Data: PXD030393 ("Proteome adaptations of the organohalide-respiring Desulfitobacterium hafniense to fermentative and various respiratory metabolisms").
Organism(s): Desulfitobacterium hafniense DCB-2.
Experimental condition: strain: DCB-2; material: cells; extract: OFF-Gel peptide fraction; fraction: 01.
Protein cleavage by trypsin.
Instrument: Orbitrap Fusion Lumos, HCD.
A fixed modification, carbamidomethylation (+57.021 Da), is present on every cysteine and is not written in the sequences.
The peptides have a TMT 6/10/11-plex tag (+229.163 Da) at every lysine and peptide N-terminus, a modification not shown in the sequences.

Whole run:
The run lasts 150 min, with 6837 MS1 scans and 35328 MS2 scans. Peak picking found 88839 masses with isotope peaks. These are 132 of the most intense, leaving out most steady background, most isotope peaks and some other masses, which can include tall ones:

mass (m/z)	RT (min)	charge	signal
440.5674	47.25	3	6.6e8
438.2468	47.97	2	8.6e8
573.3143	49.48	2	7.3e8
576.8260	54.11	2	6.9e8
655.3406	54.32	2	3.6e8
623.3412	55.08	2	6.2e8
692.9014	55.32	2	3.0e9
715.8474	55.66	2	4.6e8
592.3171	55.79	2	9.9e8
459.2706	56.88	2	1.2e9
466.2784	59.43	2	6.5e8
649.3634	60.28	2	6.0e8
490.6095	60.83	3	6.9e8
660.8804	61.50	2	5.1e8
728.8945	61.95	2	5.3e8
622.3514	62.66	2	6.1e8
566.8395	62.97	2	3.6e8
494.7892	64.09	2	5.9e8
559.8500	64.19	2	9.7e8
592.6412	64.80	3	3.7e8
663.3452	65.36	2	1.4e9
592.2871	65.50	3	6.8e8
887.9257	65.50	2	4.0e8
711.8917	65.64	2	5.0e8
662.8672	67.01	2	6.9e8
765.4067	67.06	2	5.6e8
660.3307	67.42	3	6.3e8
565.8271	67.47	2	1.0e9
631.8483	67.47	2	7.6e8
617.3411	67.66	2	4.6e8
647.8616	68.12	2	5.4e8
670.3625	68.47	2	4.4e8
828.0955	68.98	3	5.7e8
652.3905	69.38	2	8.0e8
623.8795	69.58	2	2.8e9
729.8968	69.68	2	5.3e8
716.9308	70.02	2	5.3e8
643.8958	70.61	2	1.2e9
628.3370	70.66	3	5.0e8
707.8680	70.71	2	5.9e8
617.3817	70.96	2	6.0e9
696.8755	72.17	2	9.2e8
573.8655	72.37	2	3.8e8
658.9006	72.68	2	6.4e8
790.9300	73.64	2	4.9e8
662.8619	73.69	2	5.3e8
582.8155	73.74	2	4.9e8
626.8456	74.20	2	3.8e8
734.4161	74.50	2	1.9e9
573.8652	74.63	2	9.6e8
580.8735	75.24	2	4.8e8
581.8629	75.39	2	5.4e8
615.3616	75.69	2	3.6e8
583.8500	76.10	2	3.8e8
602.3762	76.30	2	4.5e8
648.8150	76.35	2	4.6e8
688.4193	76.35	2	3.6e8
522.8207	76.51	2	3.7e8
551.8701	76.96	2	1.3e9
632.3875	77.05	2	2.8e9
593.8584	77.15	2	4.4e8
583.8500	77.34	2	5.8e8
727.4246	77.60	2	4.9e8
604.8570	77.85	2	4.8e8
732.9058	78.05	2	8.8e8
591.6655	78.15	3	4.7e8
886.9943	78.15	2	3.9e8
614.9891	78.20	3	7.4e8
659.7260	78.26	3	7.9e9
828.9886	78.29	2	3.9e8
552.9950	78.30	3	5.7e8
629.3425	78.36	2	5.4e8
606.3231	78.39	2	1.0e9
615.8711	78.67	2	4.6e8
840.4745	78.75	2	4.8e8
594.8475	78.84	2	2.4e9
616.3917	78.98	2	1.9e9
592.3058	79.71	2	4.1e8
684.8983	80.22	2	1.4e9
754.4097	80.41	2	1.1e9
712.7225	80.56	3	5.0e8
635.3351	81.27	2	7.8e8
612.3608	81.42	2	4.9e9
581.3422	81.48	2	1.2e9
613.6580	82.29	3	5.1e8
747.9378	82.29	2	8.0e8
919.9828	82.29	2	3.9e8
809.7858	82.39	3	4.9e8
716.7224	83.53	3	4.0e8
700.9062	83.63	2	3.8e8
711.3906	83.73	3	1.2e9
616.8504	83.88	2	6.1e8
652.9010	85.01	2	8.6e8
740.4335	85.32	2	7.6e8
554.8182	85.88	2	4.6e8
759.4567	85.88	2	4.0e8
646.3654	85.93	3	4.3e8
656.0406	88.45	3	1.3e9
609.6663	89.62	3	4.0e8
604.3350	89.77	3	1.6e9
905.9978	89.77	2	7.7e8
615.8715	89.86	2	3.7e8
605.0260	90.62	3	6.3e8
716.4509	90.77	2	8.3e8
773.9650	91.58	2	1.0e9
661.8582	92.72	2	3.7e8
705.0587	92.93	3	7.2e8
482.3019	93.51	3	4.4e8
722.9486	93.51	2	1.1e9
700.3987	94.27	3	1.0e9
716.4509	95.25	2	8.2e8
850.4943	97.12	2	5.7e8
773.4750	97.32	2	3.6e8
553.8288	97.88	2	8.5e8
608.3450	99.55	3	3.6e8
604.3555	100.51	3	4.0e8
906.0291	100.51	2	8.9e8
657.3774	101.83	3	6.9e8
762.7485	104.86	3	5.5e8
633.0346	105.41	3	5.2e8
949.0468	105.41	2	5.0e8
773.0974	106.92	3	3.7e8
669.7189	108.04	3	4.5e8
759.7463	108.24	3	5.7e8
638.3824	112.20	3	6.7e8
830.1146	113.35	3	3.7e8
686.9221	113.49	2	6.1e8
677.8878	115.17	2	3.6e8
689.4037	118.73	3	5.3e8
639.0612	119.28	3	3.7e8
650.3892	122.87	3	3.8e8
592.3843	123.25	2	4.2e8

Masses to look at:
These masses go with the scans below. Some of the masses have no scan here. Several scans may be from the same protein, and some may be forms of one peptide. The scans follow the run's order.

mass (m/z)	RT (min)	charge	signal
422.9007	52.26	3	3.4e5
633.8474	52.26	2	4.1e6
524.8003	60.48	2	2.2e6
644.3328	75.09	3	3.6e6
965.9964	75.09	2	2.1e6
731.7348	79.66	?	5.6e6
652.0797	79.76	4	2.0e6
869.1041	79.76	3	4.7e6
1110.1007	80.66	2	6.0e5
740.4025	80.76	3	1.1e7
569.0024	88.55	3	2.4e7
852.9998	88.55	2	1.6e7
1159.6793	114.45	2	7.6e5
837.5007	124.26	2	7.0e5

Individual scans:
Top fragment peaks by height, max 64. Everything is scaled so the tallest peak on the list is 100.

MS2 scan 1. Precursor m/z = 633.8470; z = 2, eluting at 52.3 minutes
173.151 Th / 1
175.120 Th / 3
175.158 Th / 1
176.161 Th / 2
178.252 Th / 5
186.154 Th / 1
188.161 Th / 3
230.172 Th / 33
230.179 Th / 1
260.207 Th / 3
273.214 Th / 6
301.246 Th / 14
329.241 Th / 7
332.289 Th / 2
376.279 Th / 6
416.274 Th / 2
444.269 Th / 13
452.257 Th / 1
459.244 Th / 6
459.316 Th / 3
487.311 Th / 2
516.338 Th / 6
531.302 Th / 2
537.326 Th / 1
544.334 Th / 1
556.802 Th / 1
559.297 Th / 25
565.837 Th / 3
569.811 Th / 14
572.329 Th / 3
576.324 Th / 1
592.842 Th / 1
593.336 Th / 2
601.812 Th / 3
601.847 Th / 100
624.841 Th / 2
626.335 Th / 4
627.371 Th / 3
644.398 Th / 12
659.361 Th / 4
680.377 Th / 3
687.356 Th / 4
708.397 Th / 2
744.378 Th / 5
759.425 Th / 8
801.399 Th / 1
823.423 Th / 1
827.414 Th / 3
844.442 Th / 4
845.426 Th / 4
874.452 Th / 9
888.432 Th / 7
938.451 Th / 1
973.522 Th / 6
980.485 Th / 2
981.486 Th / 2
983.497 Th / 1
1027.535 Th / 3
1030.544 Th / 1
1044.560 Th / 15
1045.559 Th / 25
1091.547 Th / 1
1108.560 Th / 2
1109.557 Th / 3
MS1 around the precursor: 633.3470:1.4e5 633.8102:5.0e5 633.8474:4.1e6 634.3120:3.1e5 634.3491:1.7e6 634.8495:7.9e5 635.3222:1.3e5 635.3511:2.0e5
Matched peaks: 230.17 [whole tag], 301.25 [a1], 329.24 [b1], 376.28 [y1], 416.27 [a2], 444.27 [b2], 459.32 [y2-CH4SO], 516.34 [y3-CH4SO], 531.30 [a3], 559.30 [b3], 601.85 [parent-CH4SO^2], 624.84 [parent-H2O^2], 644.40 [y4-CH4SO], 659.36 [a4], 687.36 [b4], 708.40 [y4], 744.38 [b5], 759.43 [y5-CH4SO], 823.42 [y5], 827.41 [b6-CH4SO], 874.45 [y6-CH4SO], 938.45 [y6]
Match: VDDQGM(+15.99)K
Assignment confidence: confident, 99%
Alternatives: -

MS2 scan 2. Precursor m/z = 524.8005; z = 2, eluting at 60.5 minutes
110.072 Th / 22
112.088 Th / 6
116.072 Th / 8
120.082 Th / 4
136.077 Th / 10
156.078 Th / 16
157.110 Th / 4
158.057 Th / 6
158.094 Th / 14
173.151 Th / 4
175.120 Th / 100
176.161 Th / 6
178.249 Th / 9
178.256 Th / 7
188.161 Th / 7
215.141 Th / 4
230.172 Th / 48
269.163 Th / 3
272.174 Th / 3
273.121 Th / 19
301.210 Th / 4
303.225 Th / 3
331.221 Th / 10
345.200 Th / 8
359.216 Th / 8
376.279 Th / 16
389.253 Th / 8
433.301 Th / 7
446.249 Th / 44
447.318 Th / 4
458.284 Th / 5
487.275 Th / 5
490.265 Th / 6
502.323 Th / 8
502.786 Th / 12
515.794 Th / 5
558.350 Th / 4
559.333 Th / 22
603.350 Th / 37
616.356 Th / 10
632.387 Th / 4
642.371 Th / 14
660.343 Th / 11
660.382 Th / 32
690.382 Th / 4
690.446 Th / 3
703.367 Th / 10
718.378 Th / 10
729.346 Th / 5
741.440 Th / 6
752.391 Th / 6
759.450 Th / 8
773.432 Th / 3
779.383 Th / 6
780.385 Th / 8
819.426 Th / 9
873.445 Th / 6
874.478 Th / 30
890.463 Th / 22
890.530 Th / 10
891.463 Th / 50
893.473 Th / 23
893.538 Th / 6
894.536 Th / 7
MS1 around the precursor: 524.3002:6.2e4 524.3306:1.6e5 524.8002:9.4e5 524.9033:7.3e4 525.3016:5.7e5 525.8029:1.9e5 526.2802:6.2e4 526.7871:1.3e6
Matched peaks: 112.09 [imm(R-NH3)], 157.11 [y1-H2O], 158.09 [y1-NH3], 175.12 [y1], 215.14 [internal-LT], 230.17 [whole tag], 273.12 [y2-NH3], 303.23 [a1], 331.22 [b1], 446.25 [b2], 490.27 [y4], 515.79 [parent-H2O^2], 559.33 [b3], 603.35 [y5], 632.39 [a4], 642.37 [b4-H2O], 660.38 [b4], 718.38 [y6], 741.44 [b5-H2O], 759.45 [b5], 874.48 [b6]
Match: TDLTVDR
Assignment confidence: confident, 99%
Alternatives: -

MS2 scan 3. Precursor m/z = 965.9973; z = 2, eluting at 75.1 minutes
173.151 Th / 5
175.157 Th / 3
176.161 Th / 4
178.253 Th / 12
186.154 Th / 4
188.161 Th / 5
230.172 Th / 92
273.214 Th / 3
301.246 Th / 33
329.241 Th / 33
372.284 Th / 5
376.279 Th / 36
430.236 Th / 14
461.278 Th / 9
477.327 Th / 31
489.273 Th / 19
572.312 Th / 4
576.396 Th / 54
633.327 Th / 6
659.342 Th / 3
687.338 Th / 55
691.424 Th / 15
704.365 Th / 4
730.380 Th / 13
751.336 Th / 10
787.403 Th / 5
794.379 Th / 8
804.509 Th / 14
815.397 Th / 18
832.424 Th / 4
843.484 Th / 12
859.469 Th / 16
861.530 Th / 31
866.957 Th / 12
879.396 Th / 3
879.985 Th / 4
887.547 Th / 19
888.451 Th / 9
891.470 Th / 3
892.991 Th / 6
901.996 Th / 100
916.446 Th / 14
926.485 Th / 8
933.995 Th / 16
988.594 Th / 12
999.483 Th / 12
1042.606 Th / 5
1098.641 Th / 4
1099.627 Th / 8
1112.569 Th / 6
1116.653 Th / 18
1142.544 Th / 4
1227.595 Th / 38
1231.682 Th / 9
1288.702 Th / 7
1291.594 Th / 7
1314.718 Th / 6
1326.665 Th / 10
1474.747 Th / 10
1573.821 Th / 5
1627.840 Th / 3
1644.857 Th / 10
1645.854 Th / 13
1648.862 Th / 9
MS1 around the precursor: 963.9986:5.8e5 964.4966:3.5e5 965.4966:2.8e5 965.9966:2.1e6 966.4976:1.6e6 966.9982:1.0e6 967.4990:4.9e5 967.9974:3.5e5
Matched peaks: 230.17 [whole tag], 301.25 [a1], 329.24 [b1], 376.28 [y1], 461.28 [a2], 477.33 [y2], 489.27 [b2], 572.31 [b3-CH4SO], 576.40 [y3], 687.34 [b4-CH4SO], 691.42 [y4], 751.34 [b4], 804.51 [y5], 815.40 [b5-CH4SO], 879.40 [b5], 887.55 [y6-CH4SO], 916.45 [b6-CH4SO], 934.00 [parent-CH4SO^2], 988.59 [y7-CH4SO], 1116.65 [y8-CH4SO], 1231.68 [y9-CH4SO], 1291.59 [b9-CH4SO]
Match: VCM(+15.99)DQTM(+15.99)LDVTK
Assignment confidence: confident, 99%
Alternatives: -

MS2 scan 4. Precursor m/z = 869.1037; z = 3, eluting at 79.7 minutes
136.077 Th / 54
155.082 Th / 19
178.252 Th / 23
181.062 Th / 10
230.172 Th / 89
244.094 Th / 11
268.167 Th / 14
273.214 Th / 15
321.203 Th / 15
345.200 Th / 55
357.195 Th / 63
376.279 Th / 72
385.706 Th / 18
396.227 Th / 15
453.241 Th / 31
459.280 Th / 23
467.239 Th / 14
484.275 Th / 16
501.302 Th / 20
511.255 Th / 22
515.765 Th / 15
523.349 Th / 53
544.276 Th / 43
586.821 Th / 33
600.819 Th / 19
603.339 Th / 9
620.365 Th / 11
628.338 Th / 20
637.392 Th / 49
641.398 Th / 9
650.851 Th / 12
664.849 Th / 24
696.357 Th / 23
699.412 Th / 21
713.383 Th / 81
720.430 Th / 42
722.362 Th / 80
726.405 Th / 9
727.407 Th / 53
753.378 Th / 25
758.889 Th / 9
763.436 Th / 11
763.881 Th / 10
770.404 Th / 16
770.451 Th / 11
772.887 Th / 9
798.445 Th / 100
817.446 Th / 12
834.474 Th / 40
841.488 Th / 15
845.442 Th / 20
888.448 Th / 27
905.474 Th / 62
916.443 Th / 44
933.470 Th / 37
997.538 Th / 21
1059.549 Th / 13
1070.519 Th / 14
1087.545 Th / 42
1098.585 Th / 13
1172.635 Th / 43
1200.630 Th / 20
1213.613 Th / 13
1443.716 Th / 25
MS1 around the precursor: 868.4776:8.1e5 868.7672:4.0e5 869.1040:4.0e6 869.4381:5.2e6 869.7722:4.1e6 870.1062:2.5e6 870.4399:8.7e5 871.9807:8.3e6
Matched peaks: 136.08 [imm(Y)], 155.08 [internal-PG], 230.17 [whole tag], 244.09 [internal-QD], 268.17 [internal-PGL], 345.20 [b1], 357.20 [b4^2], 376.28 [y1], 385.71 [b5^2], 396.23 [internal-PGLQ], 467.24 [b6^2], 484.28 [b2-NH3], 501.30 [b2], 511.26 [internal-PGLQD], 515.77 [b7^2], 523.35 [y2], 544.28 [b8^2], 600.82 [b9^2], 620.37 [y3-NH3], 637.39 [y3], 664.85 [b10^2], 696.36 [b4-NH3], 713.38 [b4], 720.43 [y4-CH4SO], 722.36 [b11^2], 753.38 [b5-NH3], 763.88 [b12-H2O^2], 770.40 [b5], 772.89 [b12^2], 834.47 [y5-CH4SO], 905.47 [a6], 916.44 [b6-NH3], 933.47 [b6], 997.54 [y6-CH4SO], 1059.55 [a8], 1070.52 [b8-NH3], 1087.55 [b8], 1098.59 [y7-CH4SO], 1172.64 [a9], 1200.63 [b9], 1213.61 [y8-CH4SO], 1443.72 [b11]
Match: DRPDGYPGLQDTYNM(+15.99)NFK
Assignment confidence: confident, 99%
Alternatives: -

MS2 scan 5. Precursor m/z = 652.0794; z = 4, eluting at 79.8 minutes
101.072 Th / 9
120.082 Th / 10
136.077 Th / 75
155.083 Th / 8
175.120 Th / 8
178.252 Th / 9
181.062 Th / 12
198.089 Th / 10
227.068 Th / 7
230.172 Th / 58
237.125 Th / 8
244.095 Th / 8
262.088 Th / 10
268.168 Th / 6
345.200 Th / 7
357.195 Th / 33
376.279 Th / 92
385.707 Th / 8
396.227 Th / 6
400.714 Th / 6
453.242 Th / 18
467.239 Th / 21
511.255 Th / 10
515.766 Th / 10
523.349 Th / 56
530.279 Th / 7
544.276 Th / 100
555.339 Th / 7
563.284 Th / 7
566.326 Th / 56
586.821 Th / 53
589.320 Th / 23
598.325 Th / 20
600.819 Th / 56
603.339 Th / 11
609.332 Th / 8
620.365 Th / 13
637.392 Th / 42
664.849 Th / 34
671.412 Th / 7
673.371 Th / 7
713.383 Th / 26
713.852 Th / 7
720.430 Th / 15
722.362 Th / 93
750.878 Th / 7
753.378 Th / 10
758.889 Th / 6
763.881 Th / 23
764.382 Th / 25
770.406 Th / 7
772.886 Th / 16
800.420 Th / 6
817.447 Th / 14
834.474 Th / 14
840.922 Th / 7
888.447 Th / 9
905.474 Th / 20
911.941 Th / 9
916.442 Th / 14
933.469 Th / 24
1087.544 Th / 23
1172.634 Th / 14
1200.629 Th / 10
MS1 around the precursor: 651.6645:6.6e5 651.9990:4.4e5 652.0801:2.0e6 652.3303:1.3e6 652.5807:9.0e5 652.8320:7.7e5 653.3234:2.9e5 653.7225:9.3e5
The same neutral mass as scan 4, at another charge and at about the same time. The peaks in common include scan 4's b9, b9^2, b10^2, b11^2, b12^2, y1, y2 and y3.
Matched peaks: 101.07 [imm(Q)], 120.08 [imm(F)], 136.08 [imm(Y)], 155.08 [internal-PG], 230.17 [whole tag], 244.10 [internal-QD], 262.09 [internal-NM(+15.99)], 268.17 [internal-PGL], 345.20 [b1], 357.20 [b4^2], 376.28 [y1], 385.71 [b5^2], 396.23 [internal-PGLQ], 467.24 [b6^2], 511.26 [internal-PGLQD], 515.77 [b7^2], 523.35 [y2], 544.28 [b8^2], 600.82 [b9^2], 620.37 [y3-NH3], 637.39 [y3], 664.85 [b10^2], 713.38 [b4], 713.85 [b11-NH3^2], 720.43 [y4-CH4SO], 722.36 [b11^2], 750.88 [y10-H2O^2], 753.38 [b5-NH3], 763.88 [b12-H2O^2], 764.38 [b12-H2O^2 13C], 770.41 [b5], 772.89 [b12^2], 834.47 [y5-CH4SO], 905.47 [a6], 916.44 [b6-NH3], 933.47 [b6], 1087.54 [b8], 1172.63 [a9], 1200.63 [b9]
Match: DRPDGYPGLQDTYNM(+15.99)NFK
Assignment confidence: confident, 99%
Alternatives: -

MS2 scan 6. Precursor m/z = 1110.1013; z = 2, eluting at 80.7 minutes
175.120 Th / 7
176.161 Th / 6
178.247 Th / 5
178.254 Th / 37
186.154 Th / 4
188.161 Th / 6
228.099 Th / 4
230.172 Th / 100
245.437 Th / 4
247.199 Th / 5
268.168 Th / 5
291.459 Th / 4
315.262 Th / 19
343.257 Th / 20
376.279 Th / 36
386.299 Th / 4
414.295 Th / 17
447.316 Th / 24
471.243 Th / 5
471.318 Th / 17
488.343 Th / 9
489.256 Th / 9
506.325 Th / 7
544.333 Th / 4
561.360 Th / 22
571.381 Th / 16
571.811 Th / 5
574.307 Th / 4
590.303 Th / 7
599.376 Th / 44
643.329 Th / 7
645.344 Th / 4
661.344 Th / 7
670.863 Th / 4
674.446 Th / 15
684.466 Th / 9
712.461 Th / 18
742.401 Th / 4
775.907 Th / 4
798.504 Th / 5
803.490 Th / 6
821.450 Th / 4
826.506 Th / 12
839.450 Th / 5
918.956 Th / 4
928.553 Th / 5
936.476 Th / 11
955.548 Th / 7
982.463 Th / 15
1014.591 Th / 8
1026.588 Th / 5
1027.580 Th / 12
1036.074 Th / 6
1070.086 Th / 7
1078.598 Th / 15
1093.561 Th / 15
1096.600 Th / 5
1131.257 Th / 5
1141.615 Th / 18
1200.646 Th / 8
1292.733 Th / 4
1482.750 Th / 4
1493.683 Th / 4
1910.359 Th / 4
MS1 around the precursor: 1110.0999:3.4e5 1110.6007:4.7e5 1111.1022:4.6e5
Matched peaks: 230.17 [whole tag], 315.26 [a1], 343.26 [b1], 376.28 [y1], 386.30 [a2], 414.30 [b2], 447.32 [y2], 471.32 [b3], 544.33 [y3-NH3], 561.36 [y3], 571.38 [a4], 599.38 [b4], 674.45 [y4], 684.47 [a5], 712.46 [b5], 803.49 [y5], 826.51 [b6], 955.55 [b7], 1014.59 [y7-CH4SO], 1026.59 [b8], 1141.62 [b9], 1200.65 [y9-CH4SO]
Match: LAGQINEADM(+15.99)QELNAK
Assignment confidence: confident, 99%
Alternatives: -

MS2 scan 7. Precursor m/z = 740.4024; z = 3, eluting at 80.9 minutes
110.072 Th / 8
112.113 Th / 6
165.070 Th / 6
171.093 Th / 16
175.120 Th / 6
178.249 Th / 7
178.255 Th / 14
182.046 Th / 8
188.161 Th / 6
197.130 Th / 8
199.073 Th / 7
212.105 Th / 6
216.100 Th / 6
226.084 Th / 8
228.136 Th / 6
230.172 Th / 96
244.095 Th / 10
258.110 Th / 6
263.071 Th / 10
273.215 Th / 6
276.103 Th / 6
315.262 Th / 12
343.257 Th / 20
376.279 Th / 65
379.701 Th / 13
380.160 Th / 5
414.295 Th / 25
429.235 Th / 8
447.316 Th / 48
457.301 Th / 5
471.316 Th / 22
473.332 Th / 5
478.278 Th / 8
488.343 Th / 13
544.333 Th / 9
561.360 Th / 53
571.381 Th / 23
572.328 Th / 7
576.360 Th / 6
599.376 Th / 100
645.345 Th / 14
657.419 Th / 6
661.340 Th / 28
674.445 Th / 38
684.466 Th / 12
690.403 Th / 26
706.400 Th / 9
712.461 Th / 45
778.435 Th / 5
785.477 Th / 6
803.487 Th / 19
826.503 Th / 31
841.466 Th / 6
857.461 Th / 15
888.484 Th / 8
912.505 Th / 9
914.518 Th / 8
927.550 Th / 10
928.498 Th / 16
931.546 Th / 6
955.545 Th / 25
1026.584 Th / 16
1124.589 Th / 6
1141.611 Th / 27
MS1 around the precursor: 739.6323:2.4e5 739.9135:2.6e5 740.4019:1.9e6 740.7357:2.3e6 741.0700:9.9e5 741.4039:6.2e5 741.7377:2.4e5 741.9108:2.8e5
Same neutral mass as scan 6, in a different charge state and at about the same time. Shared peaks include that scan's b7, b8, b9, y1, y2, y3, y4 and y5.
Matched peaks: 216.10 [internal-NE-CO], 226.08 [internal-NE-H2O], 228.14 [internal-IN], 230.17 [whole tag], 244.10 [internal-NE], 258.11 [internal-QE], 263.07 [internal-DM(+15.99)], 276.10 [internal-M(+15.99)Q], 315.26 [a1], 343.26 [b1], 376.28 [y1], 414.30 [b2], 447.32 [y2], 471.32 [b3], 544.33 [y3-NH3], 561.36 [y3], 571.38 [a4], 599.38 [b4], 657.42 [y4-NH3], 674.45 [y4], 684.47 [a5], 712.46 [b5], 785.48 [y5-H2O], 803.49 [y5], 826.50 [b6], 914.52 [y6-NH3], 927.55 [a7], 931.55 [y6], 955.55 [b7], 1026.58 [b8], 1124.59 [b9-NH3], 1141.61 [b9]
Match: LAGQINEADM(+15.99)QELNAK
Assignment confidence: confident, 99%
Alternatives: -

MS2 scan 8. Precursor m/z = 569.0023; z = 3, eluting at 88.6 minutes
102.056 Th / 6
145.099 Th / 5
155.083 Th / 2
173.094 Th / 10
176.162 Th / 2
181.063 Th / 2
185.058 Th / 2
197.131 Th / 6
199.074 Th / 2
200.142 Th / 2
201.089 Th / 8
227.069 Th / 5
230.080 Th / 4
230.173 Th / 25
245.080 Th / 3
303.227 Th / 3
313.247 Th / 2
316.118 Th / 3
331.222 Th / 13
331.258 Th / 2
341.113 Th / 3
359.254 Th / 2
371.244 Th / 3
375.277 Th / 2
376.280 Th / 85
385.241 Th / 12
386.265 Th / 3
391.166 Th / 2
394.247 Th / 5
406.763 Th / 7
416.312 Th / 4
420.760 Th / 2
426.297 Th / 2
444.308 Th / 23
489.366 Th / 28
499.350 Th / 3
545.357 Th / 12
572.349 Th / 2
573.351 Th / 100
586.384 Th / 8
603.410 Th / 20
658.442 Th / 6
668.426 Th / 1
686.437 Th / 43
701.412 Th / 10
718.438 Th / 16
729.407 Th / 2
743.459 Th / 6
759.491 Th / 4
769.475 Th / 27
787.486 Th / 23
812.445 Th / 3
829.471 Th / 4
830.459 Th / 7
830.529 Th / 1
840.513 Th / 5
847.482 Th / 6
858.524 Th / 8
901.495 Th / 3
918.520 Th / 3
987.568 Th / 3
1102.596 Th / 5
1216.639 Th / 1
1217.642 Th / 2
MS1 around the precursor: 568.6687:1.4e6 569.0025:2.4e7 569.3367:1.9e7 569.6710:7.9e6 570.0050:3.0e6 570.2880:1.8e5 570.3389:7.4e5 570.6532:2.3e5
Matched peaks: 102.06 [imm(E)], 145.10 [internal-TA-CO], 155.08 [internal-TA-H2O], 173.09 [internal-TA], 201.09 [internal-AE], 227.07 [internal-ED-H2O], 230.08 [internal-DN], 230.17 [whole tag], 245.08 [internal-ED], 303.23 [a1], 316.12 [internal-AED], 331.22 [b1], 359.25 [y1-NH3], 376.28 [y1], 416.31 [a2], 426.30 [b2-H2O], 444.31 [b2], 489.37 [y2], 545.36 [a3], 573.35 [b3], 586.38 [y3-NH3], 603.41 [y3], 658.44 [a4], 668.43 [b4-H2O], 686.44 [b4], 701.41 [y4-NH3], 718.44 [y4], 759.49 [a5], 769.48 [b5-H2O], 787.49 [b5], 829.47 [y5-H2O], 830.46 [y5-NH3], 830.53 [a6], 840.51 [b6-H2O], 847.48 [y5], 858.52 [b6], 901.50 [y6-NH3], 918.52 [y6], 987.57 [b7], 1102.60 [b8], 1216.64 [b9], 1217.64 [b9 13C]
Match: TLELTAEDNLK
Assignment confidence: confident, 99%
Alternatives: -

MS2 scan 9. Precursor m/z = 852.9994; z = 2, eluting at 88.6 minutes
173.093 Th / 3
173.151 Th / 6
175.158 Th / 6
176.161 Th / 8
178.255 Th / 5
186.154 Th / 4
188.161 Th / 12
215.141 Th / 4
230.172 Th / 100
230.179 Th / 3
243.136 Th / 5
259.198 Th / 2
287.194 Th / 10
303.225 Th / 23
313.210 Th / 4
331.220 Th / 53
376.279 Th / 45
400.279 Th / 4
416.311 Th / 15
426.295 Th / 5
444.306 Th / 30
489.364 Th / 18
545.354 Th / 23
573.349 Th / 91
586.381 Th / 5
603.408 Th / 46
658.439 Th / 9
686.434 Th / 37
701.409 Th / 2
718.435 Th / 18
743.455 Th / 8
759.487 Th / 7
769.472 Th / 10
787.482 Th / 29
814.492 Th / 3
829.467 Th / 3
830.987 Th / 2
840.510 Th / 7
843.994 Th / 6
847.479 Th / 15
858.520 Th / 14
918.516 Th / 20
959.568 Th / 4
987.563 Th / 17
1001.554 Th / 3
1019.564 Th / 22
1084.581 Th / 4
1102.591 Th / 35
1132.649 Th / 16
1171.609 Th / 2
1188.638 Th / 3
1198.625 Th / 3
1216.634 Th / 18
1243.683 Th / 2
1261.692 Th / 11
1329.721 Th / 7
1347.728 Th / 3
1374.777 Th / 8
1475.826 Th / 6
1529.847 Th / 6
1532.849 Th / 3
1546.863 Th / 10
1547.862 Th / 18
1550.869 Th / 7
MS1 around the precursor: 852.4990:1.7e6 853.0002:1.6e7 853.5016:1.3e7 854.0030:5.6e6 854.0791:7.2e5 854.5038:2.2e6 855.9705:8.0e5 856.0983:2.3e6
The same neutral mass as scan 8, in a different charge state and at about the same time. Recurring here: scan 8's b8, b9, y1, y2, y3, y4, y5 and y6.
Matched peaks: 173.09 [internal-TA], 215.14 [internal-LT], 230.17 [whole tag], 243.14 [internal-LE], 303.23 [a1], 331.22 [b1], 376.28 [y1], 416.31 [a2], 426.30 [b2-H2O], 444.31 [b2], 489.36 [y2], 545.35 [a3], 573.35 [b3], 586.38 [y3-NH3], 603.41 [y3], 658.44 [a4], 686.43 [b4], 701.41 [y4-NH3], 718.44 [y4], 759.49 [a5], 769.47 [b5-H2O], 787.48 [b5], 829.47 [y5-H2O], 840.51 [b6-H2O], 843.99 [parent-H2O^2], 847.48 [y5], 858.52 [b6], 918.52 [y6], 959.57 [a7], 987.56 [b7], 1001.55 [y7-H2O], 1019.56 [y7], 1084.58 [b8-H2O], 1102.59 [b8], 1132.65 [y8], 1188.64 [a9], 1198.63 [b9-H2O], 1216.63 [b9], 1243.68 [y9-H2O], 1261.69 [y9], 1329.72 [b10], 1374.78 [y10]
Match: TLELTAEDNLK
Assignment confidence: confident, 99%
Alternatives: -

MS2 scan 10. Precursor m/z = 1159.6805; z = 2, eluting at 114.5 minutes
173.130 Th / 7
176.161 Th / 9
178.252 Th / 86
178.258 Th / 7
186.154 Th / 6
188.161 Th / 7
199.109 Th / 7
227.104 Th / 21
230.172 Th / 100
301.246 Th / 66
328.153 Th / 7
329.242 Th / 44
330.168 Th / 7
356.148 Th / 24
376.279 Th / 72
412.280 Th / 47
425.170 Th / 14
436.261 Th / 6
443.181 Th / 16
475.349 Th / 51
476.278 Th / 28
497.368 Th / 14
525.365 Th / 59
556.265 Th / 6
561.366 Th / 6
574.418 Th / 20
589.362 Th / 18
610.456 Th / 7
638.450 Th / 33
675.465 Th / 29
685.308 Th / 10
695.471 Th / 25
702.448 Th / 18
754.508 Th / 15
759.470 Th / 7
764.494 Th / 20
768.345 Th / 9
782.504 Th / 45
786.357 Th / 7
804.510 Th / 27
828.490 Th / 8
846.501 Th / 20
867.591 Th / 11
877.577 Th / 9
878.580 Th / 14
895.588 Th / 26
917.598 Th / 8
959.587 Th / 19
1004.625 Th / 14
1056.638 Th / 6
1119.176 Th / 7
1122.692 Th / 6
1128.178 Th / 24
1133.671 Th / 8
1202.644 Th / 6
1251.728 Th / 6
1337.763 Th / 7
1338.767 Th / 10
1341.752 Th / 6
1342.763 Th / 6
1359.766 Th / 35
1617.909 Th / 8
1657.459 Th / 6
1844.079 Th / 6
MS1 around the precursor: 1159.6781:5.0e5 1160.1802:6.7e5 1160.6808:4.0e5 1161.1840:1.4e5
Matched peaks: 230.17 [whole tag], 301.25 [a1], 329.24 [b1], 330.17 [internal-ESI], 356.15 [internal-PEE], 376.28 [y1], 412.28 [b2-CH4SO], 443.18 [internal-PEES], 475.35 [y2], 476.28 [b2], 525.37 [b3-CH4SO], 556.27 [internal-PEESI], 561.37 [a3], 574.42 [y3], 589.36 [b3], 638.45 [b4-CH4SO], 675.47 [y4], 685.31 [internal-PEESIE], 695.47 [b5-CH4SO], 702.45 [b4], 759.47 [b5], 782.50 [b6-CH4SO], 804.51 [y5], 828.49 [b6-H2O], 846.50 [b6], 895.59 [b7-CH4SO], 917.60 [y6], 959.59 [b7], 1004.63 [y7], 1056.64 [b8], 1133.67 [y8], 1337.76 [b11-CH4SO], 1338.77 [b11-CH4SO 13C], 1341.75 [y10-H2O], 1342.76 [y10-H2O 13C], 1359.77 [y10]
Match: VM(+15.99)LIGSLPEESIETVVK
Assignment confidence: confident, 99%
Alternatives: -

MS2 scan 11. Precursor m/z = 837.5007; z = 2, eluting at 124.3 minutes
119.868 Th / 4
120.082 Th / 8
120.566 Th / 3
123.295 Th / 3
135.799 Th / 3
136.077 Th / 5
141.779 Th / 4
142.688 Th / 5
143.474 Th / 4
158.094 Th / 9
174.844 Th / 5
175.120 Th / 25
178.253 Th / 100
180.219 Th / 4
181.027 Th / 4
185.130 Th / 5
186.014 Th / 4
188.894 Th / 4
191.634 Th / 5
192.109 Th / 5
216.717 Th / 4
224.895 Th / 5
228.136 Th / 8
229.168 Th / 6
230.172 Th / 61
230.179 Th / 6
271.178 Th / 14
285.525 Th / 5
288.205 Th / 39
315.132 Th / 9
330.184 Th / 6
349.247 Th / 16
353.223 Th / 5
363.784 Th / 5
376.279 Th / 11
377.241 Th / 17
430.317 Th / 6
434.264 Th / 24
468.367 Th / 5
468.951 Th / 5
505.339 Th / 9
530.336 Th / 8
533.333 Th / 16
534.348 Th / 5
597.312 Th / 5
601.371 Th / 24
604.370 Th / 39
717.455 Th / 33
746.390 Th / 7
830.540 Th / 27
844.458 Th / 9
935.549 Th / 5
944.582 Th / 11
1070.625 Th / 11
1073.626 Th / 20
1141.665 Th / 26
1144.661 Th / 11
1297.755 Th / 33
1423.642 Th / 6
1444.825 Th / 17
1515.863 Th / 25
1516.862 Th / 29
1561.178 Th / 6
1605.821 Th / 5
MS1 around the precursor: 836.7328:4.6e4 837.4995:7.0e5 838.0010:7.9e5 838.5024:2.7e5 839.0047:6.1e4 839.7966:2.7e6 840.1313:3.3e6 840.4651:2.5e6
Matched peaks: 120.08 [imm(F)], 158.09 [y1-NH3], 175.12 [y1], 185.13 [internal-AL], 228.14 [internal-LN], 230.17 [whole tag], 271.18 [y2-NH3], 288.21 [y2], 315.13 [internal-NEA], 349.25 [a1], 377.24 [b1], 434.26 [b2], 505.34 [a3], 530.34 [y4], 533.33 [b3], 601.37 [y5], 604.37 [b4], 717.46 [b5], 830.54 [b6], 844.46 [y7], 944.58 [b7], 1070.63 [y9], 1073.63 [b8], 1141.67 [y10], 1144.66 [b9], 1297.76 [y12]
Match: FGVALLNEALELR
Assignment confidence: confident, 99%
Alternatives: -

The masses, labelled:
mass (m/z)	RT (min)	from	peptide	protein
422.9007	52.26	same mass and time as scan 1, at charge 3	VDDQGM(+15.99)K	Substrate-binding region of ABC-type glycine betaine transport system (B8FXA7)
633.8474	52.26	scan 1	VDDQGM(+15.99)K	Substrate-binding region of ABC-type glycine betaine transport system (B8FXA7)
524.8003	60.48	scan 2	TDLTVDR	Substrate-binding region of ABC-type glycine betaine transport system (B8FXA7)
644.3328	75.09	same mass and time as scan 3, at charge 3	VCM(+15.99)DQTM(+15.99)LDVTK	Alanine racemase (B8G280)
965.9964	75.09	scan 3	VCM(+15.99)DQTM(+15.99)LDVTK	Alanine racemase (B8G280)
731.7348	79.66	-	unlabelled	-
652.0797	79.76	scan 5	DRPDGYPGLQDTYNM(+15.99)NFK	Substrate-binding region of ABC-type glycine betaine transport system (B8FXA7)
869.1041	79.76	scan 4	DRPDGYPGLQDTYNM(+15.99)NFK	Substrate-binding region of ABC-type glycine betaine transport system (B8FXA7)
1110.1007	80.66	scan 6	LAGQINEADM(+15.99)QELNAK	Substrate-binding region of ABC-type glycine betaine transport system (B8FXA7)
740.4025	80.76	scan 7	LAGQINEADM(+15.99)QELNAK	Substrate-binding region of ABC-type glycine betaine transport system (B8FXA7)
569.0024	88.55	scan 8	TLELTAEDNLK	Substrate-binding region of ABC-type glycine betaine transport system (B8FXA7)
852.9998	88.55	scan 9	TLELTAEDNLK	Substrate-binding region of ABC-type glycine betaine transport system (B8FXA7)
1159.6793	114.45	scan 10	VM(+15.99)LIGSLPEESIETVVK	Alanine racemase (B8G280)
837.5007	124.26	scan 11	FGVALLNEALELR	Alanine racemase (B8G280)

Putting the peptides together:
- Scans 1, 2, 4, 5, 6, 7, 8 and 9: 5 peptides of Substrate-binding region of ABC-type glycine betaine transport system (Dhaf_2802, B8FXA7). These scans cover residues 76-82, 130-140, 188-205 and 278-300 of its 317 residues.
- Scans 3, 10 and 11: 3 peptides of Alanine racemase (Dhaf_1342, B8G280). These scans cover residues 59-71, 79-95 and 308-319 of its 370 residues.